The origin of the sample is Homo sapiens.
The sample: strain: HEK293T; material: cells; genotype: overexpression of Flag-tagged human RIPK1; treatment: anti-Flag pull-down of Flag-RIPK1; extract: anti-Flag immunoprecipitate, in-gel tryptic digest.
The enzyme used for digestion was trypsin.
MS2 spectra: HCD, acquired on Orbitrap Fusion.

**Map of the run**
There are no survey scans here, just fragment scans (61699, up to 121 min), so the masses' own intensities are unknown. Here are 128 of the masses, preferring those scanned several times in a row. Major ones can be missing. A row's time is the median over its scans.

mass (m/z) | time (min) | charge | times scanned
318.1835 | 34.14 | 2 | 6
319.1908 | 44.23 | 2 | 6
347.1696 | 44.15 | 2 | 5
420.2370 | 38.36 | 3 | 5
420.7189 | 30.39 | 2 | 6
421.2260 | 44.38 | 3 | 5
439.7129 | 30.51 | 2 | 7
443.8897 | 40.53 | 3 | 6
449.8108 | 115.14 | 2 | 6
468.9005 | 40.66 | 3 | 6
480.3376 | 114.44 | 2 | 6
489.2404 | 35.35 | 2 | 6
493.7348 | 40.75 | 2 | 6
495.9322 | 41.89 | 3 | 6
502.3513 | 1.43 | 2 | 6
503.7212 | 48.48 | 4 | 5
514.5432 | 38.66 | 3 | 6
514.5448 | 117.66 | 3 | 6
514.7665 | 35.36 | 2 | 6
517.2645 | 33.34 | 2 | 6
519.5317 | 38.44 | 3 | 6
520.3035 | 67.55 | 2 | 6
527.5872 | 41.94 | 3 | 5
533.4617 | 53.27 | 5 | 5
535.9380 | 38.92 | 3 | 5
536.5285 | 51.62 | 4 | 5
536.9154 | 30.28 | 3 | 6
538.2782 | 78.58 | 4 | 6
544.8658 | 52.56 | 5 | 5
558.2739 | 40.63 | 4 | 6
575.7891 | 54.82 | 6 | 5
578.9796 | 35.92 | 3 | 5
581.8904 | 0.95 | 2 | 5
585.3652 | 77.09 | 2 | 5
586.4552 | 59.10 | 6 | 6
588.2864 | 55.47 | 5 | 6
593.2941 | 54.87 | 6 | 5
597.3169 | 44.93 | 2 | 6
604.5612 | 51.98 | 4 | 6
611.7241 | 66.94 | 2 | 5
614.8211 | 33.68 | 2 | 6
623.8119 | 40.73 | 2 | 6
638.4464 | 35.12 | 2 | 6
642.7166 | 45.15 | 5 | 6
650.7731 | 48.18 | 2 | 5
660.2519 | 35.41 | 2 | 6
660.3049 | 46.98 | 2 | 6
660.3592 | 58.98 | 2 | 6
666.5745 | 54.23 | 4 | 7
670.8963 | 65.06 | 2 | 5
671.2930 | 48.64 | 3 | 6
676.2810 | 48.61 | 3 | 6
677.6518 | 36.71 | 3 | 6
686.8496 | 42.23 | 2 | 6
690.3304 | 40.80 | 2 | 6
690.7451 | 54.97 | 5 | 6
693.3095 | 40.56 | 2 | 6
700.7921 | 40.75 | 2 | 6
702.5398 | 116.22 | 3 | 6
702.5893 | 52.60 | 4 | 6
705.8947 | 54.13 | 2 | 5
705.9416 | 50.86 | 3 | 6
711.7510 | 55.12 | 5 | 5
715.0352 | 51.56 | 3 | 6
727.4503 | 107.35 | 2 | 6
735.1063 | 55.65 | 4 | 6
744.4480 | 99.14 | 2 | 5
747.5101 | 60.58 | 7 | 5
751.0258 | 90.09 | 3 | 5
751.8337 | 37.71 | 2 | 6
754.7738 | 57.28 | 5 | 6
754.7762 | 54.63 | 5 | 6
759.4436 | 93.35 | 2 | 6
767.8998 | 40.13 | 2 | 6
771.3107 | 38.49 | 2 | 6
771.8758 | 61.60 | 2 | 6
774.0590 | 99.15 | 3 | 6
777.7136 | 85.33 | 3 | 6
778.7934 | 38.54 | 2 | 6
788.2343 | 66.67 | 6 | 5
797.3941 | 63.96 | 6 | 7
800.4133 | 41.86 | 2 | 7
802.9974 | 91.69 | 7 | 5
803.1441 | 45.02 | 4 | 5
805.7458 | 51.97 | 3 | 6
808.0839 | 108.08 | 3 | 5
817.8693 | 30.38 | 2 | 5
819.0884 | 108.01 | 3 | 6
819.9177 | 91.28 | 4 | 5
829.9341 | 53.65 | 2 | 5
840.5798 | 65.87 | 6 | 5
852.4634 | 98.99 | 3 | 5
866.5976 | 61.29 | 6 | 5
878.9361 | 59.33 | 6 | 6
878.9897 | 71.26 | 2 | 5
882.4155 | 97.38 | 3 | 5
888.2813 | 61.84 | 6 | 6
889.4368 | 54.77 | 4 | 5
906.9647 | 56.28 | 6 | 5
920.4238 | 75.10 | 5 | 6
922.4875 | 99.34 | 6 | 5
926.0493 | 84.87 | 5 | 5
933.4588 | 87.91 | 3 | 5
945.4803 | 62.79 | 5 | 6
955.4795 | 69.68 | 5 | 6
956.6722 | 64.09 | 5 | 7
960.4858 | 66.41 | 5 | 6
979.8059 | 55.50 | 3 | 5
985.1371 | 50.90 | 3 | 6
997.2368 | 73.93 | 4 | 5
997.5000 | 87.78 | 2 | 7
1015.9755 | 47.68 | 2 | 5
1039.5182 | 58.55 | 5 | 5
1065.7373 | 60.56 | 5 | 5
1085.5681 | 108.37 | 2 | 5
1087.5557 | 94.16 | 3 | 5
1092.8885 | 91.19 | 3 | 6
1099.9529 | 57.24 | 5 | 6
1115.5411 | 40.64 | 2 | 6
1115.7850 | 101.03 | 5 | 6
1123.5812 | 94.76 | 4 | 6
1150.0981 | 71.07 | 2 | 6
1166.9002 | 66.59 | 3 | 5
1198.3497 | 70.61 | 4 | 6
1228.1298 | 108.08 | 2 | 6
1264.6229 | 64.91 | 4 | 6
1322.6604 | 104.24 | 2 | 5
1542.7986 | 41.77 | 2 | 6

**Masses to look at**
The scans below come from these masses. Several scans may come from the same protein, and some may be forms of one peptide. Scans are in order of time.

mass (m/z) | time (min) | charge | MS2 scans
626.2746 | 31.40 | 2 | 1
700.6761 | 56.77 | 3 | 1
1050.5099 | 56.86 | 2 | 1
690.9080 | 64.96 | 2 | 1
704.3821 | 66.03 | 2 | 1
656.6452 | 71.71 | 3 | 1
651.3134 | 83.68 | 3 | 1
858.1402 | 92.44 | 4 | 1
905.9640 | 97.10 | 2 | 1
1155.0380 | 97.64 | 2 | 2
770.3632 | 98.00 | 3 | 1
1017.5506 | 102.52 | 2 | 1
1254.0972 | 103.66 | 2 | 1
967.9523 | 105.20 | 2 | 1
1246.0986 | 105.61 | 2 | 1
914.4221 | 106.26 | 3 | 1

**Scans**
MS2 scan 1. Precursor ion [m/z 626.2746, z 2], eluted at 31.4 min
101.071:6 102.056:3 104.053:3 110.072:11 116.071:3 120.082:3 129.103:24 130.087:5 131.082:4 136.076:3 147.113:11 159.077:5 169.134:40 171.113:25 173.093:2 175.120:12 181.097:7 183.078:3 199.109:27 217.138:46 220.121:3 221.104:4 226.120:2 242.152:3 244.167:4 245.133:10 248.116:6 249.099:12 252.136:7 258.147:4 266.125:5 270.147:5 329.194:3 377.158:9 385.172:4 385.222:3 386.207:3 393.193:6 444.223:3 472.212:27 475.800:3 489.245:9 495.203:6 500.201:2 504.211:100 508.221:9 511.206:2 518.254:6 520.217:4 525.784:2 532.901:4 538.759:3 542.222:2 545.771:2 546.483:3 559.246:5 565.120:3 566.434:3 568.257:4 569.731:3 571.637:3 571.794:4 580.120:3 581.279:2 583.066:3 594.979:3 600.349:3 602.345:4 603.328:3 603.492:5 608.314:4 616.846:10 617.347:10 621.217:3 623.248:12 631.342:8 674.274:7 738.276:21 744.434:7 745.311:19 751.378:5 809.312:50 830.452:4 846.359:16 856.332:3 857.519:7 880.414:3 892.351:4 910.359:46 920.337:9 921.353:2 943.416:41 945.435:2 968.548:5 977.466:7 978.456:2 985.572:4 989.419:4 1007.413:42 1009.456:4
Best match: LMPTADDDM[Oxidation]AR [99%]
Assignments:
y9^2 504.211
y7 809.312
a2 217.138
y8 910.359
y9 1007.413
y9-64 943.416
y9-64^2 472.212
y6 738.276
y7-64 745.311
y8-64 846.359
y5 623.248
y1 175.120
b2 245.133
y4 508.221
int PTA-18 252.136
y6-64 674.274
y3 393.193
y9-18^2 495.203
y5-64 559.246
int PTA 270.147
y8-18 892.351
int PTAD 385.172
y10^2 569.731
y3-64 329.194
imm(M) 104.053
y4-64 444.223
int PTADD 500.201

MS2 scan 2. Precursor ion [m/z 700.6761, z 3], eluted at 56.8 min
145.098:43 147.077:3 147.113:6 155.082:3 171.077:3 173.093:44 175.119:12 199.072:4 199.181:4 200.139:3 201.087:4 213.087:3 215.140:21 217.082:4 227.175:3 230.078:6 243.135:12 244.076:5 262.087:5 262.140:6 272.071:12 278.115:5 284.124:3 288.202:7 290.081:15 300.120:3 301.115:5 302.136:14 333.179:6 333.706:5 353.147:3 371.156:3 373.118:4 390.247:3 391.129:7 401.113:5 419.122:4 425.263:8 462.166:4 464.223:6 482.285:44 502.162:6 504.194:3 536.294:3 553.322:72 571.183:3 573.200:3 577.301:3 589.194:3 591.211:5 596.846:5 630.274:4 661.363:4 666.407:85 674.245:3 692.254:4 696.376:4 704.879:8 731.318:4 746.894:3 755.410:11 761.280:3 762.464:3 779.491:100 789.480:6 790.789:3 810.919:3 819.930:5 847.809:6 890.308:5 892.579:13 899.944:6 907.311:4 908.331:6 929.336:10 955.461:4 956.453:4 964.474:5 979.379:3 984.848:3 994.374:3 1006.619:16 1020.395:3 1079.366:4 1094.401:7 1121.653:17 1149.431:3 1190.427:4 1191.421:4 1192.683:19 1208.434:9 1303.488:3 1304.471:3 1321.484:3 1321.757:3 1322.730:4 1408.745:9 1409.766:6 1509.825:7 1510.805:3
Best match: TAEC[Carbamidomethyl]ETSEADNILLAGHLR [99%]
Assignments:
y7 779.491
y6 666.407
y5 553.322
b2 173.093
y4 482.285
a2 145.098
y11 1192.683
y10 1121.653
y9 1006.619
int EC[Carbamidomethyl] 290.081
b3 302.136
y8 892.579
y1 175.119
int EC[Carbamidomethyl]-18 272.071
y14^2 755.410
y13 1408.745
b11 1208.434
y13^2 704.879
y3 425.263
int C[Carbamidomethyl]ET 391.129
b10 1094.401
y2 288.202
y16^2 899.944
b8 908.331
int DN 230.078
y11^2 596.846
int EC[Carbamidomethyl]-28 262.087
y15^2 819.930
b5 591.211
int ADN 301.115
y6^2 333.706
y17^2 964.474
int EC[Carbamidomethyl]E-18 401.113
int C[Carbamidomethyl]ET-18 373.118
int AE 201.087
b11-17 1191.421
b4 462.166
int IL-28 199.181
int SE-18 199.072
y12^2 661.363
b6 692.254
int SE 217.082
y17-18^2 955.461
y13-17^2 696.376
b11-18 1190.427
int EC[Carbamidomethyl]E 419.122
y7-17 762.464
y7^2 390.247
b2-18 155.082
y15-18^2 810.919
int IL 227.175
b9 979.379
b3-18 284.124
b5-18 573.200
y14-17^2 746.894
b6-18 674.245
b7-18 761.280
y5-17 536.294

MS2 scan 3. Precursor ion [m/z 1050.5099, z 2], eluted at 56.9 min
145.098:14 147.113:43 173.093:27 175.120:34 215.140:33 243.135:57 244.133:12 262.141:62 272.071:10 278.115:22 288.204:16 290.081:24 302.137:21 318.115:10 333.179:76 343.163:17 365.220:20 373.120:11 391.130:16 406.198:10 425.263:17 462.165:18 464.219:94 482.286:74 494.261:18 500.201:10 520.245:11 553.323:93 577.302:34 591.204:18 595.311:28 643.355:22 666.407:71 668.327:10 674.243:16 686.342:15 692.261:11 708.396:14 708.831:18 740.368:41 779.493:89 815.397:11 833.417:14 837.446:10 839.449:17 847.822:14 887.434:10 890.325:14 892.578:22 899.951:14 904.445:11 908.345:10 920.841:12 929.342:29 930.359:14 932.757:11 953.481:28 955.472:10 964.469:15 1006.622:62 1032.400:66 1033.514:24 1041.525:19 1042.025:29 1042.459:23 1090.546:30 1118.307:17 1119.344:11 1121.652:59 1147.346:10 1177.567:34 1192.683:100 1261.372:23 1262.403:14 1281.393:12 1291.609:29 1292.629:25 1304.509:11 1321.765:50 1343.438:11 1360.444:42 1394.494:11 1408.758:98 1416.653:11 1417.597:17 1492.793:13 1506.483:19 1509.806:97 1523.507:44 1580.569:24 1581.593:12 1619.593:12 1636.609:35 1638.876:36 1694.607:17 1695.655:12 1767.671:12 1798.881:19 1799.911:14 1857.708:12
Same neutral mass as scan 2, in a different charge state and at about the same time. The peaks in common include scan 2's y7, y8, y9, y10, y11, y13, y16^2 and y17^2.
Best match: TAEC[Carbamidomethyl]ETSEADNILLAGHLR [99%]
Assignments:
y11 1192.683
y13 1408.758
y14 1509.806
y5 553.323
y7 779.493
y4 482.286
y6 666.407
y9 1006.622
y10 1121.652
y15 1638.876
y1 175.120
b2 173.093
int EC[Carbamidomethyl] 290.081
y8 892.578
b3 302.137
y16 1798.881
b5 591.204
b4 462.165
b13-17 1417.597
int DNI 343.163
y3 425.263
int C[Carbamidomethyl]ET 391.130
b6-18 674.243
y2 288.204
y17^2 964.469
y16^2 899.951
b8-18 890.325
a2 145.098
y14-17 1492.793
int C[Carbamidomethyl]ET-18 373.120
b6 692.261
b12-17 1304.509
y17-18^2 955.472
int EC[Carbamidomethyl]-18 272.071
b8 908.345

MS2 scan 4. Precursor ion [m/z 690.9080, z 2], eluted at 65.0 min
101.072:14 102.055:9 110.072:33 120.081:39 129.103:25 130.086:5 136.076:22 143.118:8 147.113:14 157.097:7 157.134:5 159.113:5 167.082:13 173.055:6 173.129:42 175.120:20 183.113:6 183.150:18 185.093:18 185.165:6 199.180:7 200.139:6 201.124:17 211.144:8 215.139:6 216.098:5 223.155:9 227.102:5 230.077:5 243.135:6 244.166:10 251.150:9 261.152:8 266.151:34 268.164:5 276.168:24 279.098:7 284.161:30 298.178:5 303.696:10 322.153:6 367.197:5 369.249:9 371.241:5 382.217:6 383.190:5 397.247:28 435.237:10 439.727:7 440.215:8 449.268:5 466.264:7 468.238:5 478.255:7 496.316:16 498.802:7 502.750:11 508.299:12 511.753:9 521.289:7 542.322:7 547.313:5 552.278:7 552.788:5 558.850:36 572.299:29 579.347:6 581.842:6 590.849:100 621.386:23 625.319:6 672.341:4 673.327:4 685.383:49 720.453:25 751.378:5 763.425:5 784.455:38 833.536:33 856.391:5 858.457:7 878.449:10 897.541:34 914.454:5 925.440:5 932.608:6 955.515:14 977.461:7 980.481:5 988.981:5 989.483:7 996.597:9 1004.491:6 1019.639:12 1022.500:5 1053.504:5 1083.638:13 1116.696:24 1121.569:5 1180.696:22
Best match: SLPSVLVIHLM[Oxidation]R [99%]
Assignments:
y10^2 590.849
y5 685.383
a2 173.129
y6 784.455
y10-64^2 558.850
y7 897.541
int PSV-18 266.151
y7-64 833.536
imm(H) 110.072
int PSV 284.161
y4 572.299
int LPSV 397.247
y6-64 720.453
y10-64 1116.696
y5-64 621.386
y10 1180.696
y1 175.120
b2 201.124
int PSVLV 496.316
y9 1083.638
y9-64 1019.639
y4-64 508.299
y3 435.237
y8 996.597
y8^2 498.802
y9^2 542.322
b5-18 466.264
y8-64 932.608
y10-18^2 581.842
y2 322.153
b2-18 183.113
b6-18 579.347
b4-18 367.197
y3-64 371.241
y7^2 449.268
b3 298.178

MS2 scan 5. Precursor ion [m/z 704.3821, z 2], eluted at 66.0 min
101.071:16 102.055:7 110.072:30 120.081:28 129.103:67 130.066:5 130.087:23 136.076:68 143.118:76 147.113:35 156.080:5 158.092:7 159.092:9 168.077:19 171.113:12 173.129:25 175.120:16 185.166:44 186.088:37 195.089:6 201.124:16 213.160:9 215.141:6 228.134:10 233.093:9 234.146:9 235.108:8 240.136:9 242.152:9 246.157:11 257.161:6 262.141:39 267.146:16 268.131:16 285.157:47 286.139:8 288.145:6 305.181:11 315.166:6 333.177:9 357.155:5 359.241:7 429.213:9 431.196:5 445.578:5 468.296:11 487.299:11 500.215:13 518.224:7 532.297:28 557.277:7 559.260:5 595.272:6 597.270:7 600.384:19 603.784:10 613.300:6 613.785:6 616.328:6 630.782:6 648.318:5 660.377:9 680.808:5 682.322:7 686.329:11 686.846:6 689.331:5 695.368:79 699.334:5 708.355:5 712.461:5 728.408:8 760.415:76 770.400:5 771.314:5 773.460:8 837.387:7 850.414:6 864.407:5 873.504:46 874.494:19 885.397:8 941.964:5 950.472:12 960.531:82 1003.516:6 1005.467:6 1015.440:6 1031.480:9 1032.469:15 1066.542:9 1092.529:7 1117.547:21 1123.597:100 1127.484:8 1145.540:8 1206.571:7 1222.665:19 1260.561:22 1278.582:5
Best match: QGVYSIC[Carbamidomethyl]LQLAR [99%]
Assignments:
y9 1123.597
y8 960.531
parent-18^2 695.368
y6 760.415
imm(Y) 136.076
b3 285.157
y7 873.504
b2 186.088
int SI-28 173.129
y5 600.384
b2-18 168.077
y10 1222.665
b3-17 268.131
int SI 201.124
y1 175.120
b3-18 267.146
a1 101.071
y4 487.299
y2 246.157
int LQ 242.152
a2 158.092
y3 359.241
b5-17 518.224
a3 257.161
b4-17 431.196

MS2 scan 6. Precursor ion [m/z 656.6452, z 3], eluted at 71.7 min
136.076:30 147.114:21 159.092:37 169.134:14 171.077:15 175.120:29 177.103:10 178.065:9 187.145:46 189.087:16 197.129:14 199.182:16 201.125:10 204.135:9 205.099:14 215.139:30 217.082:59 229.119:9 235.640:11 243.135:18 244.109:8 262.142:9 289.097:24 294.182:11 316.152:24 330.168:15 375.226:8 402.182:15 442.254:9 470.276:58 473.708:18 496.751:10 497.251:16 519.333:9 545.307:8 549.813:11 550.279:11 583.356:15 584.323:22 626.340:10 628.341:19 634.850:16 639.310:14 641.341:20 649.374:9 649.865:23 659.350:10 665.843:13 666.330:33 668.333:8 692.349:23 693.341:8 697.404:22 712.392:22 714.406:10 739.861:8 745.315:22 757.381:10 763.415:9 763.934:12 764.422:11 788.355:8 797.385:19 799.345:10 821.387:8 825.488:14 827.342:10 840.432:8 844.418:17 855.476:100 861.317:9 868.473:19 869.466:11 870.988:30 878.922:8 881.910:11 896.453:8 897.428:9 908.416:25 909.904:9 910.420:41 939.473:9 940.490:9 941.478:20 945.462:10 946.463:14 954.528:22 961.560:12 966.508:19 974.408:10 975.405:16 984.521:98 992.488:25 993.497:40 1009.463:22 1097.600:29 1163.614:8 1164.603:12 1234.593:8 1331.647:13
Best match: C[Carbamidomethyl]QLLDDLTTSEM[Oxidation]EQLR [90%]
Assignments:
y1 175.120
y7 908.416
b2 289.097
y5 692.349
y8 1009.463
b6 745.315
y5-64 628.341
y7-64 844.418
b4-18 497.251
b3 402.182
y6-64 757.381
y8-64 945.462
y6 821.387
y4 545.307

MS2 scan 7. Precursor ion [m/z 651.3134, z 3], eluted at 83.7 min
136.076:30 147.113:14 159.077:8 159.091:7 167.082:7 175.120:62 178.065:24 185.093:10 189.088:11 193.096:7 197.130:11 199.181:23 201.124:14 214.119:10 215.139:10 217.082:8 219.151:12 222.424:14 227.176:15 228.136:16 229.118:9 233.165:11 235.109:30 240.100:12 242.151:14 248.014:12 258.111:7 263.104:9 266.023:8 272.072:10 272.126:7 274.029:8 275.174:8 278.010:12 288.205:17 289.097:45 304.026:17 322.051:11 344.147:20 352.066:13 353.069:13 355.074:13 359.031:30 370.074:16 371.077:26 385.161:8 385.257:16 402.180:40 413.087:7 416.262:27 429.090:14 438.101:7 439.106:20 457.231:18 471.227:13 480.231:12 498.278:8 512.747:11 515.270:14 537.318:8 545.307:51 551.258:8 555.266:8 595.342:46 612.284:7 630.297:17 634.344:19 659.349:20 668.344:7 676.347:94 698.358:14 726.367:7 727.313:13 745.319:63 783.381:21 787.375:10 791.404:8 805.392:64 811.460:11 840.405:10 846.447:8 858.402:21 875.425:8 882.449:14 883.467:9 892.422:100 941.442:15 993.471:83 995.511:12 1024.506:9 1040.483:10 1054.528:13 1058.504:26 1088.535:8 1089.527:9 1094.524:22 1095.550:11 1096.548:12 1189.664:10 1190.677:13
Against scan 6, the neutral mass is about 16.00 Da lighter. The peaks in common include that scan's b2, b3, b6, y1 and y4. Shifted by that mass: scan 6's y5 to 676.347, y6 to 805.392, y7 to 892.422, y8 to 993.471.
Best match: C[Carbamidomethyl]QLLDDLTTSEMEQLR [99%]
Assignments:
y7 892.422
y5 676.347
y8 993.471
y6 805.392
b6 745.319
y1 175.120
y4 545.307
b2 289.097
b3 402.180
y3 416.262
int LL-28 199.181
y9 1094.524
b7 858.402
int LDD 344.147
int LLDD 457.231
b5 630.297
y2 288.205
int LL 227.176
b8-18 941.442
int QL 242.151
b4 515.270
int LD-28 201.124
b6-18 727.313
int EQ-18 240.100
int TS 189.088
int LT-18 197.130
b2-17 272.072
int LT 215.139
b7-18 840.405
y6-18 787.375
int LD 229.118
int SE 217.082
b3-17 385.161
int EQ 258.111
b5-18 612.284

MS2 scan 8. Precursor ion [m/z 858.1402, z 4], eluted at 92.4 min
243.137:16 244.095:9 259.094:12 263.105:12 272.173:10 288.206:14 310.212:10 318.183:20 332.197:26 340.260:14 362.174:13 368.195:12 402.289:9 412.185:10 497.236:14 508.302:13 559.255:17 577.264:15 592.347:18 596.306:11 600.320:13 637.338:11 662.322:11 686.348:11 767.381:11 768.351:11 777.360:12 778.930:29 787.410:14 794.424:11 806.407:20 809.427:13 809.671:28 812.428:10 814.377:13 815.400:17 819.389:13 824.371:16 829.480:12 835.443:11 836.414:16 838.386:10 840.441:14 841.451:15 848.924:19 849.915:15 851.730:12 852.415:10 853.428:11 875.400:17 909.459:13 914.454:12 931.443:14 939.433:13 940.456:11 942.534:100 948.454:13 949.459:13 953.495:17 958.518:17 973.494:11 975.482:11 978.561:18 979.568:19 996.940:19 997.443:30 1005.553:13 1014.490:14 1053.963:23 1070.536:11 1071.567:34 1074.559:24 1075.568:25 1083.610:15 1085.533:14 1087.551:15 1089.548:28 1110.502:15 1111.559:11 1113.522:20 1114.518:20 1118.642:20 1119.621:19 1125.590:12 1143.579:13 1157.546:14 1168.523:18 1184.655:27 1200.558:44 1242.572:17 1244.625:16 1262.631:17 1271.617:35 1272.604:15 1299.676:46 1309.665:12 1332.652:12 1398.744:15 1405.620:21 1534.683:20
Best match: FNDTVIEEFDLNDETLEYEC[Carbamidomethyl]FGGEYRPK [90%]
Assignments:
y16^2 M+1 997.443
y17^2 1053.963
y11 1405.620
y9 M+1 1114.518
y9 1113.522
y7 806.407
y12 1534.683
y16^2 996.940
y8 953.495
y10 1242.572
b5-18 559.255
y13^2 824.371
y18^2 1110.502
b5 577.264
y15^2 939.433
b7 819.389

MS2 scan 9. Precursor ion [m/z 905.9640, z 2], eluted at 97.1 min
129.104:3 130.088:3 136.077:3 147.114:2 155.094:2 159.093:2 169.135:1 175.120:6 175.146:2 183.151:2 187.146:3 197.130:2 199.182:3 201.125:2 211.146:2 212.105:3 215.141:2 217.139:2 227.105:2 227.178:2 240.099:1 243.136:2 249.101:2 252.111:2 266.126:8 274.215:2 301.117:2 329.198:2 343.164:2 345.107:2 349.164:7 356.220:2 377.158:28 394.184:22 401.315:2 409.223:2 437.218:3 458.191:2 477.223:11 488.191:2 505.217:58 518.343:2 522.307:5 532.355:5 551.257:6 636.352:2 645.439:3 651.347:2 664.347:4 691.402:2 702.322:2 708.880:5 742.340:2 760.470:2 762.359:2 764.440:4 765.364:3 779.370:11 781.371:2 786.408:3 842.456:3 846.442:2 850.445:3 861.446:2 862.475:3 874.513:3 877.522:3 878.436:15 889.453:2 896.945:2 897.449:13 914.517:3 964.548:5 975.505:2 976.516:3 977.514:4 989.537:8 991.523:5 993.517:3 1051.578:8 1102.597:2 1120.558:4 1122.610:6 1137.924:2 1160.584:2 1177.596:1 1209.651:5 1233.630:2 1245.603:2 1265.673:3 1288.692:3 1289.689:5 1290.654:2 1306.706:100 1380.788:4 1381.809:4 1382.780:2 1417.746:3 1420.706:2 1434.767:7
Best match: [Gln->pyro-Glu]-QQHQPSASSILESLFR [99%]
Assignments:
y12 1306.706
b4 505.217
b3 377.158
int QHQ 394.184
parent-17^2 897.449
a4 477.223
y9 1051.578
int QH 266.126
y13 1434.767
a3 349.164
y1 175.120
y10 1122.610
y11 1209.651
y4 522.307
y12-17 1289.689
y8 964.548
y13-18^2 708.880
y6 764.440
y13-17 1417.746
y14^2 786.408
y12-18 1288.692
y15^2 850.445
int IL-28 199.182
a2 212.105
y7 877.522
y5 651.347
int PSAS 343.164
int IL 227.178
int LE-28 215.141
parent-18^2 896.945
int LE 243.136
b11 1160.584
int SI 201.125
b7-18 742.340
b4-17 488.191
int ILE 356.220
b2 240.099

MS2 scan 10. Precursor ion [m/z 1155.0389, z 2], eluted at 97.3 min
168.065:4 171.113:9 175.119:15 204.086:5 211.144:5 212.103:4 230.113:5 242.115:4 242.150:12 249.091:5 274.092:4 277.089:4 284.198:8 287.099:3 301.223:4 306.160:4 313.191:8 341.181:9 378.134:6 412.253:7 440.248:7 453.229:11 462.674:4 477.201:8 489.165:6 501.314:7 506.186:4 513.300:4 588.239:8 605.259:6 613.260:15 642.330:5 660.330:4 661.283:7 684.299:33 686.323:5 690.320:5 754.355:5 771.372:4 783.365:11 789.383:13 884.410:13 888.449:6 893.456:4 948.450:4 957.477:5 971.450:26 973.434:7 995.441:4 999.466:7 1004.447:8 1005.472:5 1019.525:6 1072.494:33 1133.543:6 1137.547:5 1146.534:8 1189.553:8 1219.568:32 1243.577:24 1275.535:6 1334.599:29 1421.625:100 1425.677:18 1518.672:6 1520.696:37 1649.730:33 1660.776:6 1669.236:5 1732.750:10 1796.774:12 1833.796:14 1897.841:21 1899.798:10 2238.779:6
Best match: VAIQTM[Oxidation]EVSDFTSTVAC[Carbamidomethyl]FMR [99%]
Assignments:
y12 1421.625
y13 1520.696
y5 684.299
y9 1072.494
y14 1649.730
y10 1219.568
y11 1334.599
y8 971.450
y16 1897.841
b13 1425.677
y1 175.119
y4 613.260
b7 789.383
y7 884.410
y15 1796.774
int IQ 242.150
y3 453.229
y6 783.365
b2 171.113
y17-18^2 1004.447
int TM[Oxidation]EV 477.201
parent-17^2 1146.534
b3 284.198
b4 412.253
int TM[Oxidation]E 378.134
b8 888.449
b6-18 642.330
int TM[Oxidation] 249.091
int QT 230.113
b9-18 957.477
b7-18 771.372
y2 306.160
b6 660.330
b5 513.300
int QT-18 212.103

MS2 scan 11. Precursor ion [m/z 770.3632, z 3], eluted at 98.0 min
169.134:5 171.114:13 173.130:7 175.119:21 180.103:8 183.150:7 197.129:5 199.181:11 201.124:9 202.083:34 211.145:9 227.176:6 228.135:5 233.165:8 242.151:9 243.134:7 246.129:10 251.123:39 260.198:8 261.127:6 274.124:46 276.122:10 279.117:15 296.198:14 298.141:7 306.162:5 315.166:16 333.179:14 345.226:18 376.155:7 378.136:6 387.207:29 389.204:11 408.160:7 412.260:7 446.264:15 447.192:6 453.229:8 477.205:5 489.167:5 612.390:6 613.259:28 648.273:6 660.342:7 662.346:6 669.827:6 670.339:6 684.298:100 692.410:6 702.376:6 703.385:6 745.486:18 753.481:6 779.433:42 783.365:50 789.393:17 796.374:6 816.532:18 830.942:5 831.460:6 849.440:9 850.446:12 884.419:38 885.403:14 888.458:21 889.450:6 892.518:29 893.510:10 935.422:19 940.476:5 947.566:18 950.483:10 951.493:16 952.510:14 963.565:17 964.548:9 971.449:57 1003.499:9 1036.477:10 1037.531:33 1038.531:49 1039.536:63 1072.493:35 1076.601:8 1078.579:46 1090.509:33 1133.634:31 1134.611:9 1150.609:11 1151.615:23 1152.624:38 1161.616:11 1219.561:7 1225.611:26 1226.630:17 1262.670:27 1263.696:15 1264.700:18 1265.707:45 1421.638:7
The same neutral mass as scan 10, in a different charge state. Recurring here: scan 10's y4, y5, y6, y7, y8, y9, y10 and y12.
Best match: VAIQTM[Oxidation]EVSDFTSTVAC[Carbamidomethyl]FMR [99%]
Assignments:
y5 684.298
y8 971.449
y6 783.365
y7 884.419
y9 1072.493
b10 1090.509
y4 613.259
b8 888.458
y1 175.119
b7 789.393
b2 171.114
int TSTV 389.204
y3 453.229
y10 1219.561
y12 1421.638
int M[Oxidation]EV 376.155
b6 660.342
b4 412.260
int TM[Oxidation]E 378.136
int TM[Oxidation]EV 477.205
y2 306.162
Further peaks fit a co-eluting peptide: MFEGEMASLTAILK [z=2] - y2 260.198, b2 279.117, b3 408.160, y7 745.486, y9 947.566, y10 1076.601, y11 1133.634, y12 1262.670

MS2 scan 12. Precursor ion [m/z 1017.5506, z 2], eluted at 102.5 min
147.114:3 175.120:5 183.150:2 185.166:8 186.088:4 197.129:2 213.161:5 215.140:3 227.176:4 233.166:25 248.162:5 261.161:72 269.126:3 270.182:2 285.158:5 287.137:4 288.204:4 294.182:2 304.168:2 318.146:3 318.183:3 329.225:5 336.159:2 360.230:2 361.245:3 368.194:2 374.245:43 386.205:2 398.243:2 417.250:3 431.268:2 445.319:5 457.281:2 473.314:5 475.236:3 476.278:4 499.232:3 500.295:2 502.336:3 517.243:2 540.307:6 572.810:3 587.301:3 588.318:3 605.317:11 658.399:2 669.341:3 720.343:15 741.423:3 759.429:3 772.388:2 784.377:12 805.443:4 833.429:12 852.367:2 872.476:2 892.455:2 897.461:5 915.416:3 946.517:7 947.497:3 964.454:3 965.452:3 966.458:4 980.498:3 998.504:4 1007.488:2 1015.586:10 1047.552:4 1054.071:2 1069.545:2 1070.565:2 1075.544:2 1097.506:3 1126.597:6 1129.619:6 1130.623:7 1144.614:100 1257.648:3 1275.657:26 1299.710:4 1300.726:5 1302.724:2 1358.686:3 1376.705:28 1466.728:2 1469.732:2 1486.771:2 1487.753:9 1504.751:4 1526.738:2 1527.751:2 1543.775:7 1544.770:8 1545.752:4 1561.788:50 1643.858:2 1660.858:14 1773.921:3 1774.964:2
Best match: FLLVGQTMPTLLDEDLTK [99%]
Assignments:
y10 1144.614
b2 261.161
y14 1561.788
b3 374.245
y12 1376.705
y11 1275.657
a2 233.166
y6 720.343
y15 1660.858
y7 833.429
y5 605.317
y13-17 1487.753
int LV-28 185.166
y14-17 1544.770
y8 946.517
y14-18 1543.775
y10-18 1126.597
int PTLLD 540.307
a4 445.319
int LV 213.161
b4 473.314
y2 248.162
int VGQ 285.158
y4 476.278
int GQT 287.137
int LL 227.176
int GQ 186.088
y9 1047.552
y13 1504.751
int GQT-18 269.126
y3 361.245
y11-18 1257.648
b7-18 741.423
y10^2 572.810
int TL 215.140
y12-18 1358.686
y16 1773.921
y5-18 587.301
y1 147.114
int VGQT 386.205
int TL-18 197.129
int LVG 270.182
int LVGQ 398.243
b6 658.399
y13-18 1486.771
y14-18^2 772.388
b8-18 872.476
b10-18 1070.565

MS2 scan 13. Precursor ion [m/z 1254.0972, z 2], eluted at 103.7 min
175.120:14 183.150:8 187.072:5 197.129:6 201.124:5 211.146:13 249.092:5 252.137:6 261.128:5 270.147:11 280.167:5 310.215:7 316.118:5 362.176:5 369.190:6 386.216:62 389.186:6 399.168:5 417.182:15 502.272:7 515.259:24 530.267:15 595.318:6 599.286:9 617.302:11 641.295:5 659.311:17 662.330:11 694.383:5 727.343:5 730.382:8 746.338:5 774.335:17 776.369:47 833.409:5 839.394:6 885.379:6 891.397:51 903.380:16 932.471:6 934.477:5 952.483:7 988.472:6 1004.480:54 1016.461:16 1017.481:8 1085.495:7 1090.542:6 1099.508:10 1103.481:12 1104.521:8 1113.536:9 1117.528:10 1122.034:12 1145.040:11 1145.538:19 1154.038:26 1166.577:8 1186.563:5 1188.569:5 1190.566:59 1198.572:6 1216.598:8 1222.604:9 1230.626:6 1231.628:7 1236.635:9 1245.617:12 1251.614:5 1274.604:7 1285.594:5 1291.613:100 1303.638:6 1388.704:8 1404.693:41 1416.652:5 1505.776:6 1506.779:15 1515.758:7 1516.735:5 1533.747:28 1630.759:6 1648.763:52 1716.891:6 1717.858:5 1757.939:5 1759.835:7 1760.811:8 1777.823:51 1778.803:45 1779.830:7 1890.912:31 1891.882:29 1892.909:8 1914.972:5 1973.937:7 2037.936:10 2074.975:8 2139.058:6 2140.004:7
Best match: ISPATM[Oxidation]LEDEITWLDNFEPNR [99%]
Assignments:
y10 1291.613
y3 386.216
y9 1190.566
y8 1004.480
y13 1648.763
y14 1777.823
y7 891.397
y6 776.369
y11 1404.693
y15 1890.912
y12 1533.747
y19^2 1154.038
y4 515.259
y19-17^2 1145.538
int PATM[Oxidation]LE 659.311
int PATM[Oxidation]L 530.267
int PATM[Oxidation] 417.182
y1 175.120
y19-64^2 1122.034
b10 1103.481
b6 617.302
int PAT 270.147
y19-18^2 1145.040
y5 662.330
y16 2037.936
b6-18 599.286
b7 730.382
y17-64 2074.975
b11 1216.598
y16-64 1973.937
b10-18 1085.495
y10-17 1274.604
int PAT-18 252.137
y3-17 369.190
b11-18 1198.572
y13-18 1630.759
int TM[Oxidation]L 362.176
b3-18 280.167
b2 201.124
int M[Oxidation]L 261.128
int TM[Oxidation] 249.092
y12-17 1516.735

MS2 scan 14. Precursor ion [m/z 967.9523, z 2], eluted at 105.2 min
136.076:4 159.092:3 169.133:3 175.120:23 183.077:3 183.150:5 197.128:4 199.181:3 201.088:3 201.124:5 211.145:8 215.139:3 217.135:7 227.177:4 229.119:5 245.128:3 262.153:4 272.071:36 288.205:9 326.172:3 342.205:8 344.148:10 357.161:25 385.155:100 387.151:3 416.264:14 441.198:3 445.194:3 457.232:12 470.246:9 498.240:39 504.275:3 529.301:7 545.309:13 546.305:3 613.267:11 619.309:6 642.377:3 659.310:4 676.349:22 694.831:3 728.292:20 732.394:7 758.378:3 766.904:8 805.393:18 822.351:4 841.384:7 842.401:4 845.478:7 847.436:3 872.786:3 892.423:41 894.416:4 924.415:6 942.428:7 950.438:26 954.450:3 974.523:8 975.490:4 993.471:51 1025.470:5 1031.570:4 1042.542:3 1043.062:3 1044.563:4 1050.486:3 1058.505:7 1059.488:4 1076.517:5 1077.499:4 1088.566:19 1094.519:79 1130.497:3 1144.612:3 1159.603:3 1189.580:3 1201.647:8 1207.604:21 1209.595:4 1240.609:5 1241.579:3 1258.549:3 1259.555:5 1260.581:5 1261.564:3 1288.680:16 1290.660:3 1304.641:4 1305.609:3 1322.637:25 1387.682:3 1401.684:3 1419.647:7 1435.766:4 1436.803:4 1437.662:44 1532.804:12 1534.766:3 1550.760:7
Relative to scan 7, the neutral mass is about 17.03 Da lighter. Shared peaks include that scan's y2, y3, y4, y5, y6, y7, y8 and y9. Shifted by that mass: scan 7's b2 to 272.071, b3 to 385.155, b4 to 498.240, b5 to 613.267, b6 to 728.292.
Best match: C[Carbamidomethyl]Q[Ammonia-loss]LLDDLTTSEMEQLR [75%]
Assignments:
b3 385.155
y9 1094.519
y8 993.471
y12 1437.662
y7 892.423
b4 498.240
b2 272.071
a3 357.161
y11 1322.637
y1 175.120
y5 676.349
y10 1207.604
b6 728.292
y6 805.393
y3 416.264
y4 545.309
int LLDD 457.232
b5 613.267
int LDD 344.148
y2 288.205
a4 470.246
int LLD 342.205
y12-18 1419.647
b8 942.428
b7 841.384
b8-18 924.415
y9-18 1076.517
int LD-28 201.124
b9-18 1025.470
int LD 229.119
b11 1259.555
int LL 227.177
int LT-18 197.128
y9-17 1077.499
int LT 215.139
int LL-28 199.181
int DDLT 445.194
y11-17 1305.609

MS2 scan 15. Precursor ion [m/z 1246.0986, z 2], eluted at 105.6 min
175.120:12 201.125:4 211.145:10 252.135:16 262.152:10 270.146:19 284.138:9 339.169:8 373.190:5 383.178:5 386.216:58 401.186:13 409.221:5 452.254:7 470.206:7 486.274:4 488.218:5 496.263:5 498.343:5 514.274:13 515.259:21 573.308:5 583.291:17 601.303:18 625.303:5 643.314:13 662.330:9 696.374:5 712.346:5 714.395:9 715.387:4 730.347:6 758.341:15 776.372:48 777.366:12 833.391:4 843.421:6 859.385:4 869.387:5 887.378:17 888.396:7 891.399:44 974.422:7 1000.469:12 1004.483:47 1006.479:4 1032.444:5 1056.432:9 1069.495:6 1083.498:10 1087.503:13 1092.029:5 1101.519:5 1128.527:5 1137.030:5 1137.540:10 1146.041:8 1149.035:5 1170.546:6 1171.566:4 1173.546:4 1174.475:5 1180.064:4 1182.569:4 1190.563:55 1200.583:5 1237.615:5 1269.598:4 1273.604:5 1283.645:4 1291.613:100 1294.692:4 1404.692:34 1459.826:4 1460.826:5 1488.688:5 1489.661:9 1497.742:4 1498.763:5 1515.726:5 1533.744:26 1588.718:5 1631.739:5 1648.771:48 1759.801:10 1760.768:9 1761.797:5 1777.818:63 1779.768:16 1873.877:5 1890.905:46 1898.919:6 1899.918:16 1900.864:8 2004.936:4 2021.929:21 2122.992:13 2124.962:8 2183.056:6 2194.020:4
Against scan 13, this peptide measures about 16.00 Da lighter. Shared peaks include that scan's y8, y9, y10, y11, y12, y13, y14 and y15. Shifted by that mass: that scan's b6 to 601.303, b7 to 714.395, b10 to 1087.503, b11 to 1200.583, y16 to 2021.929.
Best match: ISPATMLEDEITWLDNFEPNR [99%]
Assignments:
y10 1291.613
y14 1777.818
y3 386.216
y9 1190.563
y13 1648.771
y6 776.372
y8 1004.483
y15 1890.905
y7 891.399
y11 1404.692
y12 1533.744
y16 2021.929
y4 515.259
int PAT 270.146
b6 601.303
b6-18 583.291
int PAT-18 252.135
int PATML 514.274
int PATM 401.186
b10 1087.503
y17 2122.992
int PATMLE 643.314
y1 175.120
y19-17^2 1137.540
y14-18 1759.801
y14-17 1760.768
y5 662.330
b7 714.395
y19^2 1146.041
b5-18 452.254
b10-18 1069.495
b8 843.421
y15-17 1873.877
y12-18 1515.726
b11 1200.583
int NFEP 488.218
a6 573.308
y19-18^2 1137.030
b7-18 696.374
y10-18 1273.604
y13-17 1631.739
y9-17 1173.546
b11-18 1182.569
b2 201.125
y16-17 2004.936
y18 2194.020

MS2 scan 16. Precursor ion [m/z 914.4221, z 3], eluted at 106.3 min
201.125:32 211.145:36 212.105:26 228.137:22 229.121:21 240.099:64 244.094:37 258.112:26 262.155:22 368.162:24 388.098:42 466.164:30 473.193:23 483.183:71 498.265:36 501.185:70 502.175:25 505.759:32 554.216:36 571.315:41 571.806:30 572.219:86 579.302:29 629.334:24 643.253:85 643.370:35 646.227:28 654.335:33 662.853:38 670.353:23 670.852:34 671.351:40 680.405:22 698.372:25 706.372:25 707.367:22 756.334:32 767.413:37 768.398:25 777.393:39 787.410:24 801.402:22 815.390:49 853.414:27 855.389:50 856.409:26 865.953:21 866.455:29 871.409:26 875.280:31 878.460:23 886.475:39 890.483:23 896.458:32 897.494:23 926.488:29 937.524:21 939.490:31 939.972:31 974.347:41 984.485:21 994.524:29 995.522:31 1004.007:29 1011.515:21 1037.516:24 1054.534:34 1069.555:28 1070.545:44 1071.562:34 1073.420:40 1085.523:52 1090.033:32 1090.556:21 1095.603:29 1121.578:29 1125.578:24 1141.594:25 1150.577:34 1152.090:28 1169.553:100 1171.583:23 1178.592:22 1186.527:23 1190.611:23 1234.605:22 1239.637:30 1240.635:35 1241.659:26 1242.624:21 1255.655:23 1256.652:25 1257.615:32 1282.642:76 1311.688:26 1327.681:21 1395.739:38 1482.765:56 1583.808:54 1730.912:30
Best match: EQQDAYEFFTSLIDQMDEYLKK [90%]
Assignments:
y9 1169.553
y10 1282.642
b4-18 483.183
b2-18 240.099
y12 1482.765
y13 1583.808
y17^2 1085.523
y11 1395.739
b5-18 554.216
y8 1054.534
y15^2 939.490
y14 1730.912
y7 926.488
y14^2 M+1 866.455
y16^2 1004.007
b2 258.112
y11^2 698.372
y8-17 1037.516
b3-18 368.162
y5 680.405
y19^2 1178.592
y14^2 865.953

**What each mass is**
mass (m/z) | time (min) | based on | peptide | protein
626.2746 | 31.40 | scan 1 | LMPTADDDM[Oxidation]AR | USP24
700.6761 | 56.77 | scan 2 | TAEC[Carbamidomethyl]ETSEADNILLAGHLR | USP24
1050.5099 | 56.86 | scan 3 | TAEC[Carbamidomethyl]ETSEADNILLAGHLR | USP24
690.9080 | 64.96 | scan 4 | SLPSVLVIHLM[Oxidation]R | USP24
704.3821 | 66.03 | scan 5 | QGVYSIC[Carbamidomethyl]LQLAR | USP24
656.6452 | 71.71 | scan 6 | C[Carbamidomethyl]QLLDDLTTSEM[Oxidation]EQLR | USP24
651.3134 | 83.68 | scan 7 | C[Carbamidomethyl]QLLDDLTTSEMEQLR | USP24
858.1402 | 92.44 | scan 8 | FNDTVIEEFDLNDETLEYEC[Carbamidomethyl]FGGEYRPK | USP24
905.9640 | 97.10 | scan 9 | [Gln->pyro-Glu]-QQHQPSASSILESLFR | USP24
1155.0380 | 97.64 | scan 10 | VAIQTM[Oxidation]EVSDFTSTVAC[Carbamidomethyl]FMR | USP24
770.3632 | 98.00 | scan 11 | VAIQTM[Oxidation]EVSDFTSTVAC[Carbamidomethyl]FMR | USP24
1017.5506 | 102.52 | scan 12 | FLLVGQTMPTLLDEDLTK | USP24
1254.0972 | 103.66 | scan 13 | ISPATM[Oxidation]LEDEITWLDNFEPNR | USP24
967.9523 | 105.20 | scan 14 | C[Carbamidomethyl]Q[Ammonia-loss]LLDDLTTSEMEQLR (uncertain) | USP24, if the peptide is right
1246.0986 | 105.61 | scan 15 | ISPATMLEDEITWLDNFEPNR | USP24
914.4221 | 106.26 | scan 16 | EQQDAYEFFTSLIDQMDEYLKK | USP24

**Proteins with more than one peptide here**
- Scans 1, 2, 3, 4, 5, 6, 7, 8, 9, 10, 11, 12, 13, 15 and 16: 11 peptides of Ubiquitin carboxyl-terminal hydrolase 24 (USP24, Q9UPU5). These scans cover residues 1148-1163, 1185-1195, 1233-1262, 1317-1336, 1516-1571, 1770-1791, 1876-1887 and 1989-2016 of its 2620 residues. Scan 14 may belong here too.